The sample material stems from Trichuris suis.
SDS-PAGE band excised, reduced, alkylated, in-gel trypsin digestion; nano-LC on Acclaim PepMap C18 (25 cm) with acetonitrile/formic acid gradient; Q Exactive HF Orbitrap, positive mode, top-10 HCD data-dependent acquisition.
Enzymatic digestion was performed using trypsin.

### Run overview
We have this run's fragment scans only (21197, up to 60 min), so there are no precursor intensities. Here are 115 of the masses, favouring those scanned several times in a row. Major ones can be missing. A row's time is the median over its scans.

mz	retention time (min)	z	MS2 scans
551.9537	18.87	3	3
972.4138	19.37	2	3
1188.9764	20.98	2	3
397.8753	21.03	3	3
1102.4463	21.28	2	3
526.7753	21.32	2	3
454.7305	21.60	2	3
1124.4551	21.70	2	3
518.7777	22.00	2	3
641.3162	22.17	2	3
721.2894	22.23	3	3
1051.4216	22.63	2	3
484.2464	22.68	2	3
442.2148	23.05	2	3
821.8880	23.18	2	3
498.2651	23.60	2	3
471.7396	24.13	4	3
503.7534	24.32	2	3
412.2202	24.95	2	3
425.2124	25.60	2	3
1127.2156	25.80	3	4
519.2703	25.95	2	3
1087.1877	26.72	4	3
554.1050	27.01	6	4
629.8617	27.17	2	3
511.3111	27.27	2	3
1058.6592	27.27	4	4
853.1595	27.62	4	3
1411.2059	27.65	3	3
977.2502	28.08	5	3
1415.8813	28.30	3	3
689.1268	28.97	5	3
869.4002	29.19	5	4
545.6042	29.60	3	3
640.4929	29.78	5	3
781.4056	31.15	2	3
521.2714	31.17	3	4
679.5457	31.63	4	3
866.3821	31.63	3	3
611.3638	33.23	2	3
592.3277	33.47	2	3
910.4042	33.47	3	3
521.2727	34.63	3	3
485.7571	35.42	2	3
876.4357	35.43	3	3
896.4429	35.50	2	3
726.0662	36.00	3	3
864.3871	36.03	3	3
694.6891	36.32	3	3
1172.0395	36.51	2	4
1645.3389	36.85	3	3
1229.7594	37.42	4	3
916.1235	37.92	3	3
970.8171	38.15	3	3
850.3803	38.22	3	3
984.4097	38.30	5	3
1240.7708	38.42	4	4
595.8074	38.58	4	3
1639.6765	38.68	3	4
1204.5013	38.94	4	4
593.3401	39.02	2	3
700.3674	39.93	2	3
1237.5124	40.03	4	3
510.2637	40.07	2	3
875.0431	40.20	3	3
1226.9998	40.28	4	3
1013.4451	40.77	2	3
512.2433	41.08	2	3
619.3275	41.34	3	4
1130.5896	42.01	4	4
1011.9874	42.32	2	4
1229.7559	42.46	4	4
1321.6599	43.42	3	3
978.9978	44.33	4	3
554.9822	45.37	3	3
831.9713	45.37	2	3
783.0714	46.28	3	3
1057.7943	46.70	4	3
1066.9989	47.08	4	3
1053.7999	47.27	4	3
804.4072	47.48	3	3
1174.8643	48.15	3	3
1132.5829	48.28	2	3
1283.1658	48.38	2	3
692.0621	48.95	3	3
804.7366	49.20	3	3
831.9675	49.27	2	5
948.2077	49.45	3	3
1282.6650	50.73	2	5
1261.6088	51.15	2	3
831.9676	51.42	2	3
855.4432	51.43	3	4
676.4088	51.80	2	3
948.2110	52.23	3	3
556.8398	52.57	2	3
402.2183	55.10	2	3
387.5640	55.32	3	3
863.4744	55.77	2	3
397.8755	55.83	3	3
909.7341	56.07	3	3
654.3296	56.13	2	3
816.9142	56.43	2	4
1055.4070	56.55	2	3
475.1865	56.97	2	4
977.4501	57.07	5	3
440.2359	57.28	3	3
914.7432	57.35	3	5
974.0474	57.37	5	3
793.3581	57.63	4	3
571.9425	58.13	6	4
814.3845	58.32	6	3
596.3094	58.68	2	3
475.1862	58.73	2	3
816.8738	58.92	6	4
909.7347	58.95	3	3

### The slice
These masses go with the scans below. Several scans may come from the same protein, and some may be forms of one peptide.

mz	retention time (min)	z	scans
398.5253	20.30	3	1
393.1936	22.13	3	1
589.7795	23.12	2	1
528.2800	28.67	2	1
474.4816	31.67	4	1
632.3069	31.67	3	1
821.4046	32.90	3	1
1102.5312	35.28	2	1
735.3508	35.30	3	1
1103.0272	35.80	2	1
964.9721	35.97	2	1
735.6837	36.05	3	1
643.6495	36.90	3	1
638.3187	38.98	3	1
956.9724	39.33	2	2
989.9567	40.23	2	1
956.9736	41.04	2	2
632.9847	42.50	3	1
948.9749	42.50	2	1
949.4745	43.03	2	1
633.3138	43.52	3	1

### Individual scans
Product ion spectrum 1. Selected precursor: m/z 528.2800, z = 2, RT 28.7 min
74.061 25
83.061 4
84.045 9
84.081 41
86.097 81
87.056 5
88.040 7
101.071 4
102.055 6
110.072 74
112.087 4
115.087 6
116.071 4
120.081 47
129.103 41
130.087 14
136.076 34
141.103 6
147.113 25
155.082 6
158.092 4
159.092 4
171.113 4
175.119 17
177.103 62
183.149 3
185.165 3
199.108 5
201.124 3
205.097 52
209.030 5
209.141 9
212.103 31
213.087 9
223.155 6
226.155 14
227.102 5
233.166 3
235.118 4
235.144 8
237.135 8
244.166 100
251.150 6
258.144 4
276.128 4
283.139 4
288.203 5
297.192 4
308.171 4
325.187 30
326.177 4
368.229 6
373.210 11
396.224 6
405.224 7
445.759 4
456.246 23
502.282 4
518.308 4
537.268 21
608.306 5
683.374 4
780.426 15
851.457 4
Interpreted peaks: 147.113 y1, 244.166 y2, 456.246 y4, 683.374 y6, 780.426 y7, 851.457 y8, 205.097 b2, 129.103 y1-18, 130.087 y1-17, 226.155 y2-18, 177.103 a2, 212.103 int. PN, 213.087 int. PD, 283.139 int. APN, 325.187 int. PNI, 396.224 int. APNI, 537.268 int. PNIPD, 84.081 immonium K-17, 86.097 immonium L/I, 87.056 immonium N, 88.040 immonium D, 120.081 immonium F
Candidates, best first: {"GFAPNIPDPK": 0.99}
From: Enolase (M513_09564, A0A085LX43)

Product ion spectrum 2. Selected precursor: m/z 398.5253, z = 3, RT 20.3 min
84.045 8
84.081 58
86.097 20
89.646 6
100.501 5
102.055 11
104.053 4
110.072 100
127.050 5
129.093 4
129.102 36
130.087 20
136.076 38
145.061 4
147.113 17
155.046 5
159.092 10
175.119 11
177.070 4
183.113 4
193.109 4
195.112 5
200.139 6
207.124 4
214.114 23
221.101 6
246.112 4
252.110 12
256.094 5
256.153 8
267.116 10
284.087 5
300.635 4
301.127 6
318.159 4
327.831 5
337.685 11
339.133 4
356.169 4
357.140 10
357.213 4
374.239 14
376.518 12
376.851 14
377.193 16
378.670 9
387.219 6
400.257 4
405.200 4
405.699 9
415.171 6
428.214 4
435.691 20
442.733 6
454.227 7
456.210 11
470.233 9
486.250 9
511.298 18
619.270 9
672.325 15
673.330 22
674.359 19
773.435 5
Interpreted peaks: 147.113 y1, 374.239 y3, 511.298 y4, 256.153 y4^2, 674.359 y5, 337.685 y5^2, 773.435 y6, 387.219 y6^2, 129.102 y1-18, 130.087 y1-17, 357.213 y3-17, 442.733 y7-18^2, 486.250 y8-18^2, 357.140 b4-64, 456.210 b5-64, 619.270 b6-64, 177.070 a2, 377.193 prec-64^3, 415.171 int. YHN, 84.045 immonium E-18, 84.081 immonium K-17, 86.097 immonium L/I, 102.055 immonium E, 104.053 immonium M, 110.072 immonium H, 136.076 immonium Y
Candidates, best first: {"M[Oxidation]GSEVYHNLK": 0.99}
From: Enolase (M513_09564, A0A085LX43)

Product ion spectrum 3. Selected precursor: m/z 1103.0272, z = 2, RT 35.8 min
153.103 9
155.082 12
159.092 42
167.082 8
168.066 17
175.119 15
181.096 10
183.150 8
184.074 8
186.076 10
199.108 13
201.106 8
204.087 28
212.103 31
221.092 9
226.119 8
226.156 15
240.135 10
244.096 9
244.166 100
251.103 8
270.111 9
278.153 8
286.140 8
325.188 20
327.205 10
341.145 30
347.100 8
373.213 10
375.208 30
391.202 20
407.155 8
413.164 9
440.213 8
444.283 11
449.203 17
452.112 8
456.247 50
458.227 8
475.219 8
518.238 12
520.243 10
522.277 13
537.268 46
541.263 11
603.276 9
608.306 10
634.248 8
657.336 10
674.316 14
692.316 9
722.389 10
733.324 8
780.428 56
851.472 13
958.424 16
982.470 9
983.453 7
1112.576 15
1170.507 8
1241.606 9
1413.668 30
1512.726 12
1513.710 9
Interpreted peaks: 244.166 y2, 456.247 y4, 780.428 y7, 851.472 y8, 1112.576 y11, 1241.606 y12, 1413.668 y14, 1512.726 y15, 221.092 b2, 449.203 b4, 520.243 b5, 226.156 y2-18, 603.276 b6-18, 674.316 b7-18, 286.140 int. GLD, 325.188 int. PNI, 440.213 int. NIPD, 537.268 int. PNIPD
Candidates, best first: {"YGLDATAVGDEGGFAPNIPDPK via the M+1 peak": 0.99}
From: Enolase (M513_09564, A0A085LX43)

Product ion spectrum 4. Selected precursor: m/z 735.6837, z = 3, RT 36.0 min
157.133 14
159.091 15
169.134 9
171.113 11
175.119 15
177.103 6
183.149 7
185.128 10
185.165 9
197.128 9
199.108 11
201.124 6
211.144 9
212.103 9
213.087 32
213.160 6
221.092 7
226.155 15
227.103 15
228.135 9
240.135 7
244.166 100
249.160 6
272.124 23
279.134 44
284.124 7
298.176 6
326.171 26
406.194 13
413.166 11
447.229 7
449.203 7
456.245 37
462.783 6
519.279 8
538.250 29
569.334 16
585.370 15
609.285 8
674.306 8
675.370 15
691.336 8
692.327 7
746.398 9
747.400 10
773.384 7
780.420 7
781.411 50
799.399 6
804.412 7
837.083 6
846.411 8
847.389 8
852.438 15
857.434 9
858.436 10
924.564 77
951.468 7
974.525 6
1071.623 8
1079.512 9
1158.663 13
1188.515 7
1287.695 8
Interpreted peaks: 244.166 y2, 456.245 y4, 569.334 y5, 781.411 y7, 221.092 b2, 449.203 b4, 692.327 b7, 226.155 y2-18, 773.384 b8-18, 1188.515 b13-18, 228.135 int. AVG, 272.124 int. VGD, 284.124 int. APN[Deamidated], 326.171 int. PN[Deamidated]I, 538.250 int. PN[Deamidated]IPD
Candidates, best first: {"YGLDATAVGDEGGFAPN[Deamidated]IPDPK": 0.90}
From: Enolase (M513_09564, A0A085LX43)

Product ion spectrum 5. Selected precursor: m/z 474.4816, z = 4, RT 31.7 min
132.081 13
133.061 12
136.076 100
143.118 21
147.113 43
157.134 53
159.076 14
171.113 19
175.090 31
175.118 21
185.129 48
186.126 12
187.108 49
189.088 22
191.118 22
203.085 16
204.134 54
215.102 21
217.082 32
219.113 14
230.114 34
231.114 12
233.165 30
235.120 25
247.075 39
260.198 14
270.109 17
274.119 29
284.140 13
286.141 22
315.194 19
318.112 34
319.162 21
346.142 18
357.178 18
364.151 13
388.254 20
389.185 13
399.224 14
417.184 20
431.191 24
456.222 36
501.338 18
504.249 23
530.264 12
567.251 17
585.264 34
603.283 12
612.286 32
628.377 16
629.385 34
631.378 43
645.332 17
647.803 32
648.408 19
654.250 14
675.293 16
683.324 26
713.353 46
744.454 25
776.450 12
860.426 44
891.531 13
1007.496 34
Interpreted peaks: 147.113 y1, 204.134 y2, 319.162 y3, 456.222 y4, 585.264 y5, 713.353 y6, 357.178 y6^2, 860.426 y7, 1007.496 y8, 504.249 y8^2, 612.286 y10^2, 647.803 y11^2, 683.324 y12^2, 185.129 b2, 431.191 b4, 530.264 b5, 186.126 y2-18, 187.108 y2-17, 567.251 y5-18, 603.283 y10-18^2, 157.134 a2, 143.118 int. VA-28, 159.076 int. AS, 171.113 int. VA, 175.090 int. AM-28, 189.088 int. SE-28, 203.085 int. AM, 215.102 int. DV, 217.082 int. SE, 230.114 int. AAS, 247.075 int. MD, 286.141 int. DVA, 318.112 int. AMD, 346.142 int. MDV, 364.151 int. SEF
Candidates, best first: {"IAMDVAASEFFKEHDGK": 0.99}
From: Enolase (M513_09564, A0A085LX43)

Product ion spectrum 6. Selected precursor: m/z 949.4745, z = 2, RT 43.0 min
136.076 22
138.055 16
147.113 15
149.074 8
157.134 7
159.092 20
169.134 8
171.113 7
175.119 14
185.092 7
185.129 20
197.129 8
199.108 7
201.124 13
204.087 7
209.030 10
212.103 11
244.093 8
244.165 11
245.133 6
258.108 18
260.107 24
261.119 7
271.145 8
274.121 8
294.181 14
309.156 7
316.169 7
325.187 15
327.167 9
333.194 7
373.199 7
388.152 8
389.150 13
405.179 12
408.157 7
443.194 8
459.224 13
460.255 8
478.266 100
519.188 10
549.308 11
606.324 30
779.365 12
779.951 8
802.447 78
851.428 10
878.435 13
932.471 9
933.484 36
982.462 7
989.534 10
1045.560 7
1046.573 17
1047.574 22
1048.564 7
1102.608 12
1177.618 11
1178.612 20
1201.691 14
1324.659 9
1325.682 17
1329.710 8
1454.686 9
Interpreted peaks: 147.113 y1, 294.181 y2, 478.266 y4, 549.308 y5, 606.324 y6, 802.447 y8, 933.484 y9, 1046.573 y10, 1177.618 y11, 185.129 b2, 316.169 b3, 460.255 y4-18, 157.134 a2, 325.187 int. PVGA, 389.150 int. MQE, 405.179 int. QEF, 408.157 int. EFM, 1047.574 y10+i, 1178.612 y11+i
Candidates, best first: {"LAMQEFMLMPVGAPSFK via the M+1 peak": 0.95}
From: Enolase (M513_09564, A0A085LX43)

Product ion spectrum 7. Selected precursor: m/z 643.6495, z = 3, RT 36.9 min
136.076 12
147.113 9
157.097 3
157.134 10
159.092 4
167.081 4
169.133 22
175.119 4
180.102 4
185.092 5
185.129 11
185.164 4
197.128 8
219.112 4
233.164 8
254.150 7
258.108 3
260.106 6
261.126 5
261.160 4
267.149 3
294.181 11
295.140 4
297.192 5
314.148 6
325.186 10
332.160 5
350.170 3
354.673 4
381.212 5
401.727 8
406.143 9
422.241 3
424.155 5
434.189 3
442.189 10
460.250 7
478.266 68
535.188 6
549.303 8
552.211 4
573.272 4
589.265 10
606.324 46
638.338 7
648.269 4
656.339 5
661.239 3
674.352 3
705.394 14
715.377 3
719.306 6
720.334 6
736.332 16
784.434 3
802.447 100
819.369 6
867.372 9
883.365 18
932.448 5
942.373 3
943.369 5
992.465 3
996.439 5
Interpreted peaks: 147.113 y1, 294.181 y2, 381.212 y3, 478.266 y4, 549.303 y5, 606.324 y6, 705.394 y7, 802.447 y8, 401.727 y8^2, 185.129 b2, 332.160 b3, 589.265 b5, 736.332 b6, 883.365 b7, 460.250 y4-18, 784.434 y8-18, 719.306 b6-17, 819.369 b7-64, 932.448 b8-64, 157.134 a2, 157.097 int. VG, 167.081 int. PS-18, 169.133 int. PV-28, 185.092 int. PS, 197.128 int. PV, 254.150 int. PVG, 258.108 int. QE, 261.126 int. M[Oxidation]L, 325.186 int. PVGA, 406.143 int. EFM[Oxidation]-18, 422.241 int. PVGAP, 424.155 int. EFM[Oxidation], 552.211 int. M[Oxidation]QEF
Candidates, best first: {"LAM[Oxidation]QEFM[Oxidation]LMPVGAPSFK": 0.80, "LAM[Oxidation]QEFMLM[Oxidation]PVGAPSFK": 0.20}
Same sequence; the site is what is uncertain.
From: Enolase (M513_09564, A0A085LX43)

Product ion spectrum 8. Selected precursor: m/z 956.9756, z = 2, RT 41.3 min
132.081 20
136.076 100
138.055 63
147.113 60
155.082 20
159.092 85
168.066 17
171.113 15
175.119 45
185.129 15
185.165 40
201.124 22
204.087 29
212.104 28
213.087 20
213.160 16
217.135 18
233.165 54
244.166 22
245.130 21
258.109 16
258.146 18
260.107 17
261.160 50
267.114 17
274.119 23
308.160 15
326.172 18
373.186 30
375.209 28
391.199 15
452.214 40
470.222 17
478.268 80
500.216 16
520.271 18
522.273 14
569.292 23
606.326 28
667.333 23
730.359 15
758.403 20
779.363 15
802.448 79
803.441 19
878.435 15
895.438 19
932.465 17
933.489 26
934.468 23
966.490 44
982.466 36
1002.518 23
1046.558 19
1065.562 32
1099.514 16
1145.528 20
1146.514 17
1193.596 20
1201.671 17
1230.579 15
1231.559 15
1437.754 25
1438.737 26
Interpreted peaks: 147.113 y1, 478.268 y4, 606.326 y6, 802.448 y8, 933.489 y9, 185.129 b2
Candidates, best first: {"LAMQEFM[Oxidation]LMPVGAPSFK": 0.98}
From: Enolase (M513_09564, A0A085LX43)

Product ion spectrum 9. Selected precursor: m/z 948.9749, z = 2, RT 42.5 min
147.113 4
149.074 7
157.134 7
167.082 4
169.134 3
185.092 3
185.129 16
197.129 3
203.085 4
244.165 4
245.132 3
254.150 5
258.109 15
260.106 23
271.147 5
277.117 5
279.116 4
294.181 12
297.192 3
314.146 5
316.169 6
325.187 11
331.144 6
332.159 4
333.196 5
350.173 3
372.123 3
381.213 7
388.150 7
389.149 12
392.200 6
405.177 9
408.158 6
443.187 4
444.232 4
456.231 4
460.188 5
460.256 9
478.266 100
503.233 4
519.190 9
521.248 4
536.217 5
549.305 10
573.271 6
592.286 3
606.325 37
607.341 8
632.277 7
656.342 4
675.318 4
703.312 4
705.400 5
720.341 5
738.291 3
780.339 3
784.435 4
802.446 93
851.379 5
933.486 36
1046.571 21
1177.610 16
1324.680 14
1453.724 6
Against scan 8, this peptide measures about 16.00 Da lighter. The peaks in common include that scan's b2, y1, y4, y6, y8 and y9.
Interpreted peaks: 147.113 y1, 294.181 y2, 381.213 y3, 478.266 y4, 549.305 y5, 606.325 y6, 705.400 y7, 802.446 y8, 933.486 y9, 1046.571 y10, 1177.610 y11, 1324.680 y12, 1453.724 y13, 185.129 b2, 316.169 b3, 444.232 b4, 573.271 b5, 720.341 b6, 851.379 b7, 460.256 y4-18, 784.435 y8-18, 703.312 b6-17, 157.134 a2, 167.082 int. PS-18, 169.134 int. PV-28, 185.092 int. PS, 197.129 int. PV, 203.085 int. AM, 245.132 int. ML, 254.150 int. PVG, 258.109 int. QE, 260.106 int. MQ, 277.117 int. EF, 279.116 int. FM, 325.187 int. PVGA, 331.144 int. AMQ, 332.159 int. PSF, 389.149 int. MQE, 392.200 int. FML, 405.177 int. QEF, 408.158 int. EFM, 460.188 int. AMQE, 536.217 int. MQEF
Candidates, best first: {"LAMQEFMLMPVGAPSFK": 0.99}
From: Enolase (M513_09564, A0A085LX43)

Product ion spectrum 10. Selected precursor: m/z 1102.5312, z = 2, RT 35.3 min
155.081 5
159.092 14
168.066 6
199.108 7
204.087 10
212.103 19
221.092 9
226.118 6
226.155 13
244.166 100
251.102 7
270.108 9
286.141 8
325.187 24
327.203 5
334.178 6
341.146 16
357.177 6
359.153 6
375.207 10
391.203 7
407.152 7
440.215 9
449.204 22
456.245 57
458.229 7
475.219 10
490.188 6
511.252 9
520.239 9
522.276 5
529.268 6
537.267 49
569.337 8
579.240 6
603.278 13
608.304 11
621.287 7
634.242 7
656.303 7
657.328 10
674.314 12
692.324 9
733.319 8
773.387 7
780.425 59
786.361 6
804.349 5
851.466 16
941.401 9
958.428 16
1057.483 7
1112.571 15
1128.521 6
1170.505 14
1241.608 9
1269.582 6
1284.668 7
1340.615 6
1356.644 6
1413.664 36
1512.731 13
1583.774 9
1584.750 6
Compared with scan 4, the neutral mass is about 0.98 Da lighter. Recurring here: that scan's b2, b4, b7, y2 and y4. Shifted by that mass: that scan's y7 to 780.425.
Interpreted peaks: 244.166 y2, 456.245 y4, 780.425 y7, 851.466 y8, 1112.571 y11, 1241.608 y12, 1356.644 y13, 1413.664 y14, 1512.731 y15, 1583.774 y16, 221.092 b2, 334.178 b3, 449.204 b4, 520.239 b5, 621.287 b6, 692.324 b7, 226.155 y2-18, 603.278 b6-18, 674.314 b7-18, 773.387 b8-18, 212.103 int. PN, 286.141 int. GLD, 325.187 int. PNI, 357.177 int. GLDA, 440.215 int. NIPD, 537.267 int. PNIPD
Candidates, best first: {"YGLDATAVGDEGGFAPNIPDPK": 0.99}
From: Enolase (M513_09564, A0A085LX43)

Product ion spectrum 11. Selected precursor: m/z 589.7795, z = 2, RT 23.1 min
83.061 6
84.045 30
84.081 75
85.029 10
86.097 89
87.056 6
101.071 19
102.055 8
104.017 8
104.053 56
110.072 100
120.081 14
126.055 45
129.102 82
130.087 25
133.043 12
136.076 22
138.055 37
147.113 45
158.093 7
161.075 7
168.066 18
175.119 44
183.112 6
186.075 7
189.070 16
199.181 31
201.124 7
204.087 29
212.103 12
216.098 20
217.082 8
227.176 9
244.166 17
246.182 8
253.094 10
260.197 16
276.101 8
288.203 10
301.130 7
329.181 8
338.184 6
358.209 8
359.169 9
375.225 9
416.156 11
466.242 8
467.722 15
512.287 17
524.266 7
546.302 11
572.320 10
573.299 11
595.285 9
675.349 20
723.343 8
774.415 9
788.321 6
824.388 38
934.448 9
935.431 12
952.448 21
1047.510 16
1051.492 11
Interpreted peaks: 147.113 y1, 260.197 y2, 375.225 y3, 512.287 y4, 675.349 y5, 774.415 y6, 1047.510 y9, 524.266 y9^2, 189.070 b2, 276.101 b3, 129.102 y1-18, 130.087 y1-17, 161.075 a2, 416.156 int. YHN[Deamidated], 84.045 immonium E-18, 84.081 immonium K-17, 86.097 immonium L/I, 102.055 immonium E, 104.053 immonium M, 110.072 immonium H, 136.076 immonium Y
Candidates, best first: {"MGSEVYHN[Deamidated]LK": 0.99}
From: Enolase (M513_09564, A0A085LX43)

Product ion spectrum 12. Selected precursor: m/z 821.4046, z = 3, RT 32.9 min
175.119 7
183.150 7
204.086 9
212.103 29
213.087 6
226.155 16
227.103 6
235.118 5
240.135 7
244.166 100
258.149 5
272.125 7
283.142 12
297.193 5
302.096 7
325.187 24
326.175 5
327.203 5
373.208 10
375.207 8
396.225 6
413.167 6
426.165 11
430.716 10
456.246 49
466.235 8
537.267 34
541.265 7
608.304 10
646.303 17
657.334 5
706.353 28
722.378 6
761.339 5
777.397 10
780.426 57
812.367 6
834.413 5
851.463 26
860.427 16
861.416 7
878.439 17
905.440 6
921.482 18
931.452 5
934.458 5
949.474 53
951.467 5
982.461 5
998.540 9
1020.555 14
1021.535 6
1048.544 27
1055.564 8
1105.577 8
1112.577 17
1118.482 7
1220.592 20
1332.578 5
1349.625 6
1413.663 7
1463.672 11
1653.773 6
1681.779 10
Interpreted peaks: 244.166 y2, 456.246 y4, 780.426 y7, 851.463 y8, 998.540 y9, 1055.564 y10, 1112.577 y11, 1413.663 y14, 706.353 b6, 777.397 b7, 878.439 b8, 949.474 b9, 1048.544 b10, 1105.577 b11, 1220.592 b12, 1349.625 b13, 1463.672 b15, 1681.779 b17, 226.155 y2-18, 860.427 b8-18, 861.416 b8-17, 430.716 b8-18^2, 466.235 b9-18^2, 921.482 a9, 1020.555 a10, 212.103 int. PN, 213.087 int. PD, 272.125 int. VGD, 283.142 int. APN, 302.096 int. GDE, 325.187 int. PNI, 396.225 int. APNI, 537.267 int. PNIPD
Candidates, best first: {"TRYGLDATAVGDEGGFAPNIPDPK via the M+1 peak": 0.99}
From: Enolase (M513_09564, A0A085LX43)

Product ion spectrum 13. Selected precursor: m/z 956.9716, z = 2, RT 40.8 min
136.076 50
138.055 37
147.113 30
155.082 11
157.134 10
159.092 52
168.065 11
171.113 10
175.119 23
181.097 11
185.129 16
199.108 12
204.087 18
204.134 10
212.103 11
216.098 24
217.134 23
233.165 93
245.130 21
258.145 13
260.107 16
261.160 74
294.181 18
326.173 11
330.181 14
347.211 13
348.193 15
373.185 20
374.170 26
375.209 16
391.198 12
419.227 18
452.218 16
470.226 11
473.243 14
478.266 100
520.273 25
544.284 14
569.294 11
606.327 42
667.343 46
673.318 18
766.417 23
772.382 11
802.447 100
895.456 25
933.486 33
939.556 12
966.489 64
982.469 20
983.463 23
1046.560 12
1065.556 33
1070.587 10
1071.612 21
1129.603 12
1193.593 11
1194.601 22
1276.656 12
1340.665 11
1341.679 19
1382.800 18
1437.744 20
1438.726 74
Same precursor as scan 8. The peaks in common include scan 8's b2, y1, y4, y6, y8 and y9.
Interpreted peaks: 147.113 y1, 294.181 y2, 478.266 y4, 606.327 y6, 802.447 y8, 933.486 y9, 1340.665 y12, 185.129 b2, 1129.603 y11-64, 157.134 a2
Candidates, best first: {"LAMQEFM[Oxidation]LMPVGAPSFK": 0.99}
From: Enolase (M513_09564, A0A085LX43)

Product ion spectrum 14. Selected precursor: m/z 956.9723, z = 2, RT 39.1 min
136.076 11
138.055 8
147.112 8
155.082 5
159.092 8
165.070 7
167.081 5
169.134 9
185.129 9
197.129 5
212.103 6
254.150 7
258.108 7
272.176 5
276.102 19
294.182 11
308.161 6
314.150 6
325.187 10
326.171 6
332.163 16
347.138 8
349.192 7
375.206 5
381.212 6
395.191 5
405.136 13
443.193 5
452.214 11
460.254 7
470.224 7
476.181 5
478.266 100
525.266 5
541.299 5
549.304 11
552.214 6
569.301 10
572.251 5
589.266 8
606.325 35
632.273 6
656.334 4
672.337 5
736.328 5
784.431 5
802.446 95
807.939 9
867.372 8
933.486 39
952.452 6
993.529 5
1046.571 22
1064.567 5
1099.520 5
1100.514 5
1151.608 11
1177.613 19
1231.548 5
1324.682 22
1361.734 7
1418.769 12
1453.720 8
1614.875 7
Same precursor as scan 13, but 2 min earlier. A modification may sit on another residue here, which would move the fragments between the two sites. The peaks in common include scan 13's b2, y1, y2, y4, y6, y8 and y9.
Interpreted peaks: 147.112 y1, 294.182 y2, 381.212 y3, 478.266 y4, 549.304 y5, 606.325 y6, 802.446 y8, 933.486 y9, 1046.571 y10, 1177.613 y11, 1324.682 y12, 1453.720 y13, 185.129 b2, 332.163 b3, 589.266 b5, 736.328 b6, 867.372 b7, 460.254 y4-18, 784.431 y8-18, 314.150 b3-18, 443.193 b4-17, 525.266 b5-64, 672.337 b6-64, 169.134 int. PV-28, 197.129 int. PV, 254.150 int. PVG, 258.108 int. QE, 276.102 int. M[Oxidation]Q, 325.187 int. PVGA, 347.138 int. AM[Oxidation]Q, 476.181 int. AM[Oxidation]QE, 552.214 int. M[Oxidation]QEF
Candidates, best first: {"LAM[Oxidation]QEFMLMPVGAPSFK": 0.99}
From: Enolase (M513_09564, A0A085LX43)

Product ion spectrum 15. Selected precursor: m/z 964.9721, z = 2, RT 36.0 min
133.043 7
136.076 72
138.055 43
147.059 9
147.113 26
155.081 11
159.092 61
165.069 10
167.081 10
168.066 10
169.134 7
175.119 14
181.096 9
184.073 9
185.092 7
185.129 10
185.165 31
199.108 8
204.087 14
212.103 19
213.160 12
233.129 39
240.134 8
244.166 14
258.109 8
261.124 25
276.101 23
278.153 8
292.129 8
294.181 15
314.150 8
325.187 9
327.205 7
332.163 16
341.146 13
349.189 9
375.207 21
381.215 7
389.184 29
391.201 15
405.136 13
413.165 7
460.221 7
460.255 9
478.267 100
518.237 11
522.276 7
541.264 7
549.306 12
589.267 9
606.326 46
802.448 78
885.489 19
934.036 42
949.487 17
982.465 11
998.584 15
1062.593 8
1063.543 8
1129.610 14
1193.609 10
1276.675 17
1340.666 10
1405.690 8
Relative to scan 8, the neutral mass is about 15.99 Da heavier. The peaks in common include scan 8's b2, y1, y4, y6 and y8. Moved by the same mass: scan 8's y9 to 949.487.
Interpreted peaks: 147.113 y1, 294.181 y2, 381.215 y3, 478.267 y4, 549.306 y5, 606.326 y6, 802.448 y8, 949.487 y9, 1193.609 y11, 1340.666 y12, 185.129 b2, 332.163 b3, 460.221 b4, 589.267 b5, 460.255 y4-18, 885.489 y9-64, 1129.610 y11-64, 1276.675 y12-64, 314.150 b3-18, 325.187 int. PVGA
Candidates, best first: {"LAM[Oxidation]QEFMLM[Oxidation]PVGAPSFK": 0.95}
From: Enolase (M513_09564, A0A085LX43)

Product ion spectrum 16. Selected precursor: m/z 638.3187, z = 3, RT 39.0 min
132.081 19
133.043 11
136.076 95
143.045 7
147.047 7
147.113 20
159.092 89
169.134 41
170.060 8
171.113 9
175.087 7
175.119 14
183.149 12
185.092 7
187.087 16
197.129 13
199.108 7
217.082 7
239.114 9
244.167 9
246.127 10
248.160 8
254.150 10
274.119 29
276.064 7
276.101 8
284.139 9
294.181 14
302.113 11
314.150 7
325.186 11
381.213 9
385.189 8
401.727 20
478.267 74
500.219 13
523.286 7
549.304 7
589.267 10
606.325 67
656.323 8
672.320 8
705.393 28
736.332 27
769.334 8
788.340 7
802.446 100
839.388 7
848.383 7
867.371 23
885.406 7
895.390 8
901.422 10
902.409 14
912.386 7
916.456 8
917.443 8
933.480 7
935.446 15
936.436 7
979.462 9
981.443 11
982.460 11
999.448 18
The same neutral mass as scan 8, in a different charge state, but 2 min earlier. A modification may sit on another residue here, which would move the fragments between the two sites. The peaks in common include that scan's y1, y4, y6, y8 and y9.
Interpreted peaks: 147.113 y1, 294.181 y2, 381.213 y3, 478.267 y4, 549.304 y5, 606.325 y6, 705.393 y7, 802.446 y8, 401.727 y8^2, 933.480 y9, 589.267 b5, 736.332 b6, 867.371 b7, 916.456 y9-17, 314.150 b3-18, 254.150 int. PVG, 325.186 int. PVGA, 385.189 int. MPVG
Candidates, best first: {"LAM[Oxidation]QEFMLMPVGAPSFK": 0.98}
From: Enolase (M513_09564, A0A085LX43)

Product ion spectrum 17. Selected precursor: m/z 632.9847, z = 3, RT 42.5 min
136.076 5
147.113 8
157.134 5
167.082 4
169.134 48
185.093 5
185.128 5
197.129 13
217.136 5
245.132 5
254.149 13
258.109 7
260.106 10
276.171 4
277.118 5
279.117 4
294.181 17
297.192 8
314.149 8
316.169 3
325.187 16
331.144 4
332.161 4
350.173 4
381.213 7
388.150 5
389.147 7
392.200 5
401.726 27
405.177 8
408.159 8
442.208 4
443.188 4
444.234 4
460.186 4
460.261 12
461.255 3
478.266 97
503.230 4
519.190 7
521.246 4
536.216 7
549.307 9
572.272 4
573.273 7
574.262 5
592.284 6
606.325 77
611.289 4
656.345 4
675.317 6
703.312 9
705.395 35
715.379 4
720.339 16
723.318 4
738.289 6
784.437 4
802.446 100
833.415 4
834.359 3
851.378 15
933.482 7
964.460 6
The same neutral mass as scan 9, at another charge and at about the same time. The peaks in common include scan 9's y2, y3, y4, y5, y6, y7, y8 and y9.
Interpreted peaks: 147.113 y1, 294.181 y2, 381.213 y3, 478.266 y4, 549.307 y5, 606.325 y6, 705.395 y7, 802.446 y8, 401.726 y8^2, 933.482 y9, 185.128 b2, 316.169 b3, 573.273 b5, 720.339 b6, 851.378 b7, 964.460 b8, 276.171 y2-18, 784.437 y8-18, 703.312 b6-17, 834.359 b7-17, 157.134 a2, 167.082 int. PS-18, 169.134 int. PV-28, 185.093 int. PS, 197.129 int. PV, 217.136 int. ML-28, 245.132 int. ML, 254.149 int. PVG, 258.109 int. QE, 260.106 int. MQ, 277.118 int. EF, 279.117 int. FM, 314.149 int. PSF-18, 325.187 int. PVGA, 331.144 int. AMQ, 332.161 int. PSF, 389.147 int. MQE, 392.200 int. FML, 405.177 int. QEF, 408.159 int. EFM, 460.186 int. AMQE, 521.246 int. EFML, 536.216 int. MQEF
Candidates, best first: {"LAMQEFMLMPVGAPSFK": 0.99}
From: Enolase (M513_09564, A0A085LX43)

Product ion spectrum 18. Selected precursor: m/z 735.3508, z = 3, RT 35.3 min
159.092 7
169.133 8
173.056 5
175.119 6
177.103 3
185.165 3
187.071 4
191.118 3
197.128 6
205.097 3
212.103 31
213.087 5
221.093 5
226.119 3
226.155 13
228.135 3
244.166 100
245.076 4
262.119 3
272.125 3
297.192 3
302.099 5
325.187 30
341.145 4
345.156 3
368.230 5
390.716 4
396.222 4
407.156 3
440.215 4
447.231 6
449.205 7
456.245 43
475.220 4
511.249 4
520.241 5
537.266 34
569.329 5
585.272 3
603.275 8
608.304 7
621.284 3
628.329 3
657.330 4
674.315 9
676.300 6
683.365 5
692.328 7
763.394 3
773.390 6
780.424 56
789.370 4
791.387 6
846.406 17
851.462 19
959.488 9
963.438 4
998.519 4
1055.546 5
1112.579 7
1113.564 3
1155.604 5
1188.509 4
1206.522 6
The same neutral mass as scan 10, in a different charge state and at about the same time. Recurring here: scan 10's b5, b6, b7, y2, y4, y7, y8 and y11.
Interpreted peaks: 244.166 y2, 456.245 y4, 569.329 y5, 683.365 y6, 780.424 y7, 390.716 y7^2, 851.462 y8, 998.519 y9, 1055.546 y10, 1112.579 y11, 221.093 b2, 449.205 b4, 520.241 b5, 621.284 b6, 692.328 b7, 791.387 b8, 963.438 b10, 1206.522 b13, 226.155 y2-18, 763.394 y7-17, 603.275 b6-18, 674.315 b7-18, 773.390 b8-18, 1188.509 b13-18, 173.056 int. GD, 177.103 int. GF-28, 187.071 int. DA, 205.097 int. GF, 212.103 int. PN, 213.087 int. PD, 228.135 int. NI, 245.076 int. DE, 262.119 int. GGF, 272.125 int. VGD, 302.099 int. GDE, 325.187 int. PNI, 396.222 int. APNI, 440.215 int. NIPD, 537.266 int. PNIPD
Candidates, best first: {"YGLDATAVGDEGGFAPNIPDPK": 0.90}
From: Enolase (M513_09564, A0A085LX43)

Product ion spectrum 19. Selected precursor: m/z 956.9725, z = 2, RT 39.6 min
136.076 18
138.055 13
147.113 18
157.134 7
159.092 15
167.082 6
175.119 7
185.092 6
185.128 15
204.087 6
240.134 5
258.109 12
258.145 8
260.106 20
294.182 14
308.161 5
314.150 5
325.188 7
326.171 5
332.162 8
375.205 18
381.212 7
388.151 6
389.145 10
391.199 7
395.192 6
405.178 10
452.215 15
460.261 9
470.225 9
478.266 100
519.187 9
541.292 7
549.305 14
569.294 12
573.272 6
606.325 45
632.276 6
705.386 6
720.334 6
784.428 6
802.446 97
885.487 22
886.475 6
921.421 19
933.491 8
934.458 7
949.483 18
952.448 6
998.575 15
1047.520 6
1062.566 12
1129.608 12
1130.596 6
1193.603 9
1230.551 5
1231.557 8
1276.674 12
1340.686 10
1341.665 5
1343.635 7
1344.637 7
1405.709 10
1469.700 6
The same precursor as scan 14. A modification may sit on another residue here, which would move the fragments between the two sites. Recurring here: scan 14's b2, y1, y2, y3, y4, y5, y6 and y8.
Interpreted peaks: 147.113 y1, 294.182 y2, 381.212 y3, 478.266 y4, 549.305 y5, 606.325 y6, 705.386 y7, 802.446 y8, 949.483 y9, 1062.566 y10, 1193.603 y11, 1340.686 y12, 1469.700 y13, 185.128 b2, 573.272 b5, 720.334 b6, 460.261 y4-18, 784.428 y8-18, 885.487 y9-64, 1129.608 y11-64, 1276.674 y12-64, 157.134 a2, 167.082 int. PS-18, 185.092 int. PS, 258.109 int. QE, 260.106 int. MQ, 314.150 int. PSF-18, 325.188 int. PVGA, 332.162 int. PSF, 405.178 int. QEF
Candidates, best first: {"LAMQEFMLM[Oxidation]PVGAPSFK": 0.99}
From: Enolase (M513_09564, A0A085LX43)

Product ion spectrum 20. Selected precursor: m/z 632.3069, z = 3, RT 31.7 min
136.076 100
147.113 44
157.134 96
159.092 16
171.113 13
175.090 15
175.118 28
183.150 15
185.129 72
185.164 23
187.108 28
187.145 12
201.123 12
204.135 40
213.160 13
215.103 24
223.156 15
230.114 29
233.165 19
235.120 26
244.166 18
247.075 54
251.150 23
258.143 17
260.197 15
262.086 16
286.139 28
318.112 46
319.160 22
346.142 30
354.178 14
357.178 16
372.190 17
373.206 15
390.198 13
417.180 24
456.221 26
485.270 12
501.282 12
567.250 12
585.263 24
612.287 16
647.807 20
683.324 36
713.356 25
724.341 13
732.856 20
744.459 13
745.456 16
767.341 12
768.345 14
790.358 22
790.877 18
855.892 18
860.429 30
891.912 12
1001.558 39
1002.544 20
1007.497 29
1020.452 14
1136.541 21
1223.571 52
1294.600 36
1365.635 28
Same neutral mass as scan 5, in a different charge state and at about the same time. Recurring here: that scan's y5, y6, y6^2, y7, y8, y10^2, y11^2 and y12^2.
Interpreted peaks: 147.113 y1, 204.135 y2, 319.160 y3, 456.221 y4, 585.263 y5, 713.356 y6, 357.178 y6^2, 860.429 y7, 1007.497 y8, 1136.541 y9, 1223.571 y10, 612.287 y10^2, 1294.600 y11, 647.807 y11^2, 1365.635 y12, 683.324 y12^2, 732.856 y13^2, 855.892 y15^2, 185.129 b2, 187.108 y2-17, 567.250 y5-18, 724.341 y13-17^2, 157.134 a2, 171.113 int. VA, 215.103 int. DV, 230.114 int. AAS, 247.075 int. MD, 258.143 int. KE, 286.139 int. DVA, 318.112 int. AMD, 346.142 int. MDV, 417.180 int. AMDV
Candidates, best first: {"IAMDVAASEFFKEHDGK": 0.99}
From: Enolase (M513_09564, A0A085LX43)

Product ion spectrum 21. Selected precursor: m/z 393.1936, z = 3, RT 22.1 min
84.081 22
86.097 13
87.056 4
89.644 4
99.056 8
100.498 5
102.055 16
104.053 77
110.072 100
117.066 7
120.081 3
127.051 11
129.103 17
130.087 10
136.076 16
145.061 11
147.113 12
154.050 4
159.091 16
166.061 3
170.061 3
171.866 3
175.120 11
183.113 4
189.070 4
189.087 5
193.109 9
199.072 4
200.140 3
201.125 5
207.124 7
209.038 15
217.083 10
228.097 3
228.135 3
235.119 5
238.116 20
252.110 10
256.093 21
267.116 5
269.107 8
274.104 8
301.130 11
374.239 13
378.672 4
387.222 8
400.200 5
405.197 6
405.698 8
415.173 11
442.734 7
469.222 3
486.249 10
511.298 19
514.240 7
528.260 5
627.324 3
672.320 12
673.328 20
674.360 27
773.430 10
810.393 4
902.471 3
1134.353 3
Against scan 11, this peptide measures about 0.99 Da lighter. The peaks in common include scan 11's b2 and y1. Moved by the same mass: that scan's y3 to 374.239, y4 to 511.298, y5 to 674.360, y6 to 773.430.
Interpreted peaks: 147.113 y1, 374.239 y3, 511.298 y4, 674.360 y5, 773.430 y6, 387.222 y6^2, 902.471 y7, 189.070 b2, 129.103 y1-18, 130.087 y1-17, 442.734 y7-18^2, 486.249 y8-18^2, 117.066 int. GS-28, 127.051 int. GS-18, 145.061 int. GS, 189.087 int. SE-28, 199.072 int. SE-18, 200.140 int. NL-28, 217.083 int. SE, 228.135 int. NL, 252.110 int. HN, 256.093 int. GSE-18, 274.104 int. GSE, 301.130 int. YH, 400.200 int. VYH, 415.173 int. YHN, 514.240 int. VYHN, 528.260 int. YHNL, 84.081 immonium K-17, 86.097 immonium L/I, 87.056 immonium N, 102.055 immonium E, 104.053 immonium M, 110.072 immonium H, 136.076 immonium Y
Candidates, best first: {"MGSEVYHNLK": 0.99}
From: Enolase (M513_09564, A0A085LX43)

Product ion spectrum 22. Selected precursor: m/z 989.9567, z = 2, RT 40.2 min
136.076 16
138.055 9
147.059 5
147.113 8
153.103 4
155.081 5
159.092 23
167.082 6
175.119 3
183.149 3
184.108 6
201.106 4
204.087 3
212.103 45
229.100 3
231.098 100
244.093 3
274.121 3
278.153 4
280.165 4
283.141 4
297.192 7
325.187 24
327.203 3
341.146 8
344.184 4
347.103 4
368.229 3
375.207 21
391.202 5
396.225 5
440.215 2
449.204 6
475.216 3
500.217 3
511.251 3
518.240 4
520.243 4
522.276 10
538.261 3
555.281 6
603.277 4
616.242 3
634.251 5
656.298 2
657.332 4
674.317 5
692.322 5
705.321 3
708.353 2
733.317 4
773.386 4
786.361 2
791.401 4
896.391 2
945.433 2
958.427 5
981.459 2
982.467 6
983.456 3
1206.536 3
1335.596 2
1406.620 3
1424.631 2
Against scan 18, the neutral mass is about 225.13 Da lighter. Recurring here: that scan's b4, b5, b7, b8 and b13. Shifted by that mass: scan 18's y7 to 555.281 (y5 here), y9 to 773.386 (y7 here).
Interpreted peaks: 231.098 y2, 344.184 y3, 555.281 y5, 773.386 y7, 449.204 b4, 520.243 b5, 692.322 b7, 791.401 b8, 1206.536 b13, 1424.631 b15, 440.215 y4-18, 538.261 y5-17, 603.277 b6-18, 674.317 b7-18, 945.433 b10-18, 1335.596 b14-18, 1406.620 b15-18, 981.459 prec-17^2, 244.093 int. EGG, 283.141 int. APN, 325.187 int. PNI, 396.225 int. APNI, 136.076 immonium Y
Candidates, best first: {"YGLDATAVGDEGGFAPNIPD": 0.90}
From: Enolase (M513_09564, A0A085LX43)

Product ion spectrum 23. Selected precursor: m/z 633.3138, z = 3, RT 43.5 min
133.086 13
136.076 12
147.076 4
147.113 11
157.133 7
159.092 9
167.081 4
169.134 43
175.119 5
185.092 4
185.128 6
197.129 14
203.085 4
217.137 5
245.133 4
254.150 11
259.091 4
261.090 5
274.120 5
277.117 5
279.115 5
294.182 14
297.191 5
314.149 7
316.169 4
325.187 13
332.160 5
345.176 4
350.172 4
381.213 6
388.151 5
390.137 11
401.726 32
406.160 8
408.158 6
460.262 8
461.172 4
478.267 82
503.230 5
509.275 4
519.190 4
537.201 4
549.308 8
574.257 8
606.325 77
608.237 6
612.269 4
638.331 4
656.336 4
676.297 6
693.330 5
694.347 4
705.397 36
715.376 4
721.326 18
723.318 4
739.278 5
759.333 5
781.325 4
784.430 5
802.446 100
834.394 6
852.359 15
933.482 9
Compared with scan 9, the neutral mass is about 0.98 Da heavier. Recurring here: scan 9's y2, y3, y4, y5, y6, y7, y8 and y9. Moved by the same mass: that scan's b5 to 574.257, b6 to 721.326, b7 to 852.359.
Interpreted peaks: 147.113 y1, 294.182 y2, 381.213 y3, 478.267 y4, 549.308 y5, 606.325 y6, 705.397 y7, 802.446 y8, 401.726 y8^2, 933.482 y9, 185.128 b2, 316.169 b3, 574.257 b5, 721.326 b6, 852.359 b7, 784.430 y8-18, 157.133 a2, 693.330 a6, 167.081 int. PS-18, 169.134 int. PV-28, 185.092 int. PS, 197.129 int. PV, 203.085 int. AM, 217.137 int. ML-28, 245.133 int. ML, 254.150 int. PVG, 259.091 int. Q[Deamidated]E, 261.090 int. MQ[Deamidated], 277.117 int. EF, 279.115 int. FM, 314.149 int. PSF-18, 325.187 int. PVGA, 332.160 int. PSF, 388.151 int. Q[Deamidated]EF-18, 406.160 int. Q[Deamidated]EF, 408.158 int. EFM, 461.172 int. AMQ[Deamidated]E, 509.275 int. PVGAPS, 537.201 int. MQ[Deamidated]EF
Candidates, best first: {"LAMQ[Deamidated]EFMLMPVGAPSFK": 0.95}
From: Enolase (M513_09564, A0A085LX43)

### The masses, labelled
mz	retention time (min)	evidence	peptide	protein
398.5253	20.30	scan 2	M[Oxidation]GSEVYHNLK	Enolase (A0A085LX43)
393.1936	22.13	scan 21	MGSEVYHNLK	Enolase (A0A085LX43)
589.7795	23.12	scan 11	MGSEVYHN[Deamidated]LK	Enolase (A0A085LX43)
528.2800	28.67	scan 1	GFAPNIPDPK	Enolase (A0A085LX43)
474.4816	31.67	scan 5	IAMDVAASEFFKEHDGK	Enolase (A0A085LX43)
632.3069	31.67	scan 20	IAMDVAASEFFKEHDGK	Enolase (A0A085LX43)
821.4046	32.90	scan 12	TRYGLDATAVGDEGGFAPNIPDPK via the M+1 peak	Enolase (A0A085LX43)
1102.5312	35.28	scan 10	YGLDATAVGDEGGFAPNIPDPK	Enolase (A0A085LX43)
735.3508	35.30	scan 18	YGLDATAVGDEGGFAPNIPDPK	Enolase (A0A085LX43)
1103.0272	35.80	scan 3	YGLDATAVGDEGGFAPNIPDPK via the M+1 peak	Enolase (A0A085LX43)
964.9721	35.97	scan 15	LAM[Oxidation]QEFMLM[Oxidation]PVGAPSFK	Enolase (A0A085LX43)
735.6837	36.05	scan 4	YGLDATAVGDEGGFAPN[Deamidated]IPDPK	Enolase (A0A085LX43)
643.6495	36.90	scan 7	LAM[Oxidation]QEFM[Oxidation]LMPVGAPSFK (site uncertain)	Enolase (A0A085LX43)
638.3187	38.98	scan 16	LAM[Oxidation]QEFMLMPVGAPSFK	Enolase (A0A085LX43)
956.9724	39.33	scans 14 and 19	LAM[Oxidation]QEFMLMPVGAPSFK	Enolase (A0A085LX43)
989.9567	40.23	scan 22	YGLDATAVGDEGGFAPNIPD	Enolase (A0A085LX43)
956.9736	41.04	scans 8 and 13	LAMQEFM[Oxidation]LMPVGAPSFK	Enolase (A0A085LX43)
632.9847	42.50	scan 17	LAMQEFMLMPVGAPSFK	Enolase (A0A085LX43)
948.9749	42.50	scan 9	LAMQEFMLMPVGAPSFK	Enolase (A0A085LX43)
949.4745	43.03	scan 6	LAMQEFMLMPVGAPSFK via the M+1 peak	Enolase (A0A085LX43)
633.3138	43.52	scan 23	LAMQ[Deamidated]EFMLMPVGAPSFK	Enolase (A0A085LX43)

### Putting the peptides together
- Scans 1, 2, 3, 4, 5, 6, 7, 8, 9, 10, 11, 12, 13, 14, 15, 16, 17, 18, 19, 20, 21, 22 and 23: 7 peptides of Enolase (M513_09564, A0A085LX43). These scans cover residues 229-245, 250-259, 264-287 and 308-324 of its 506 residues.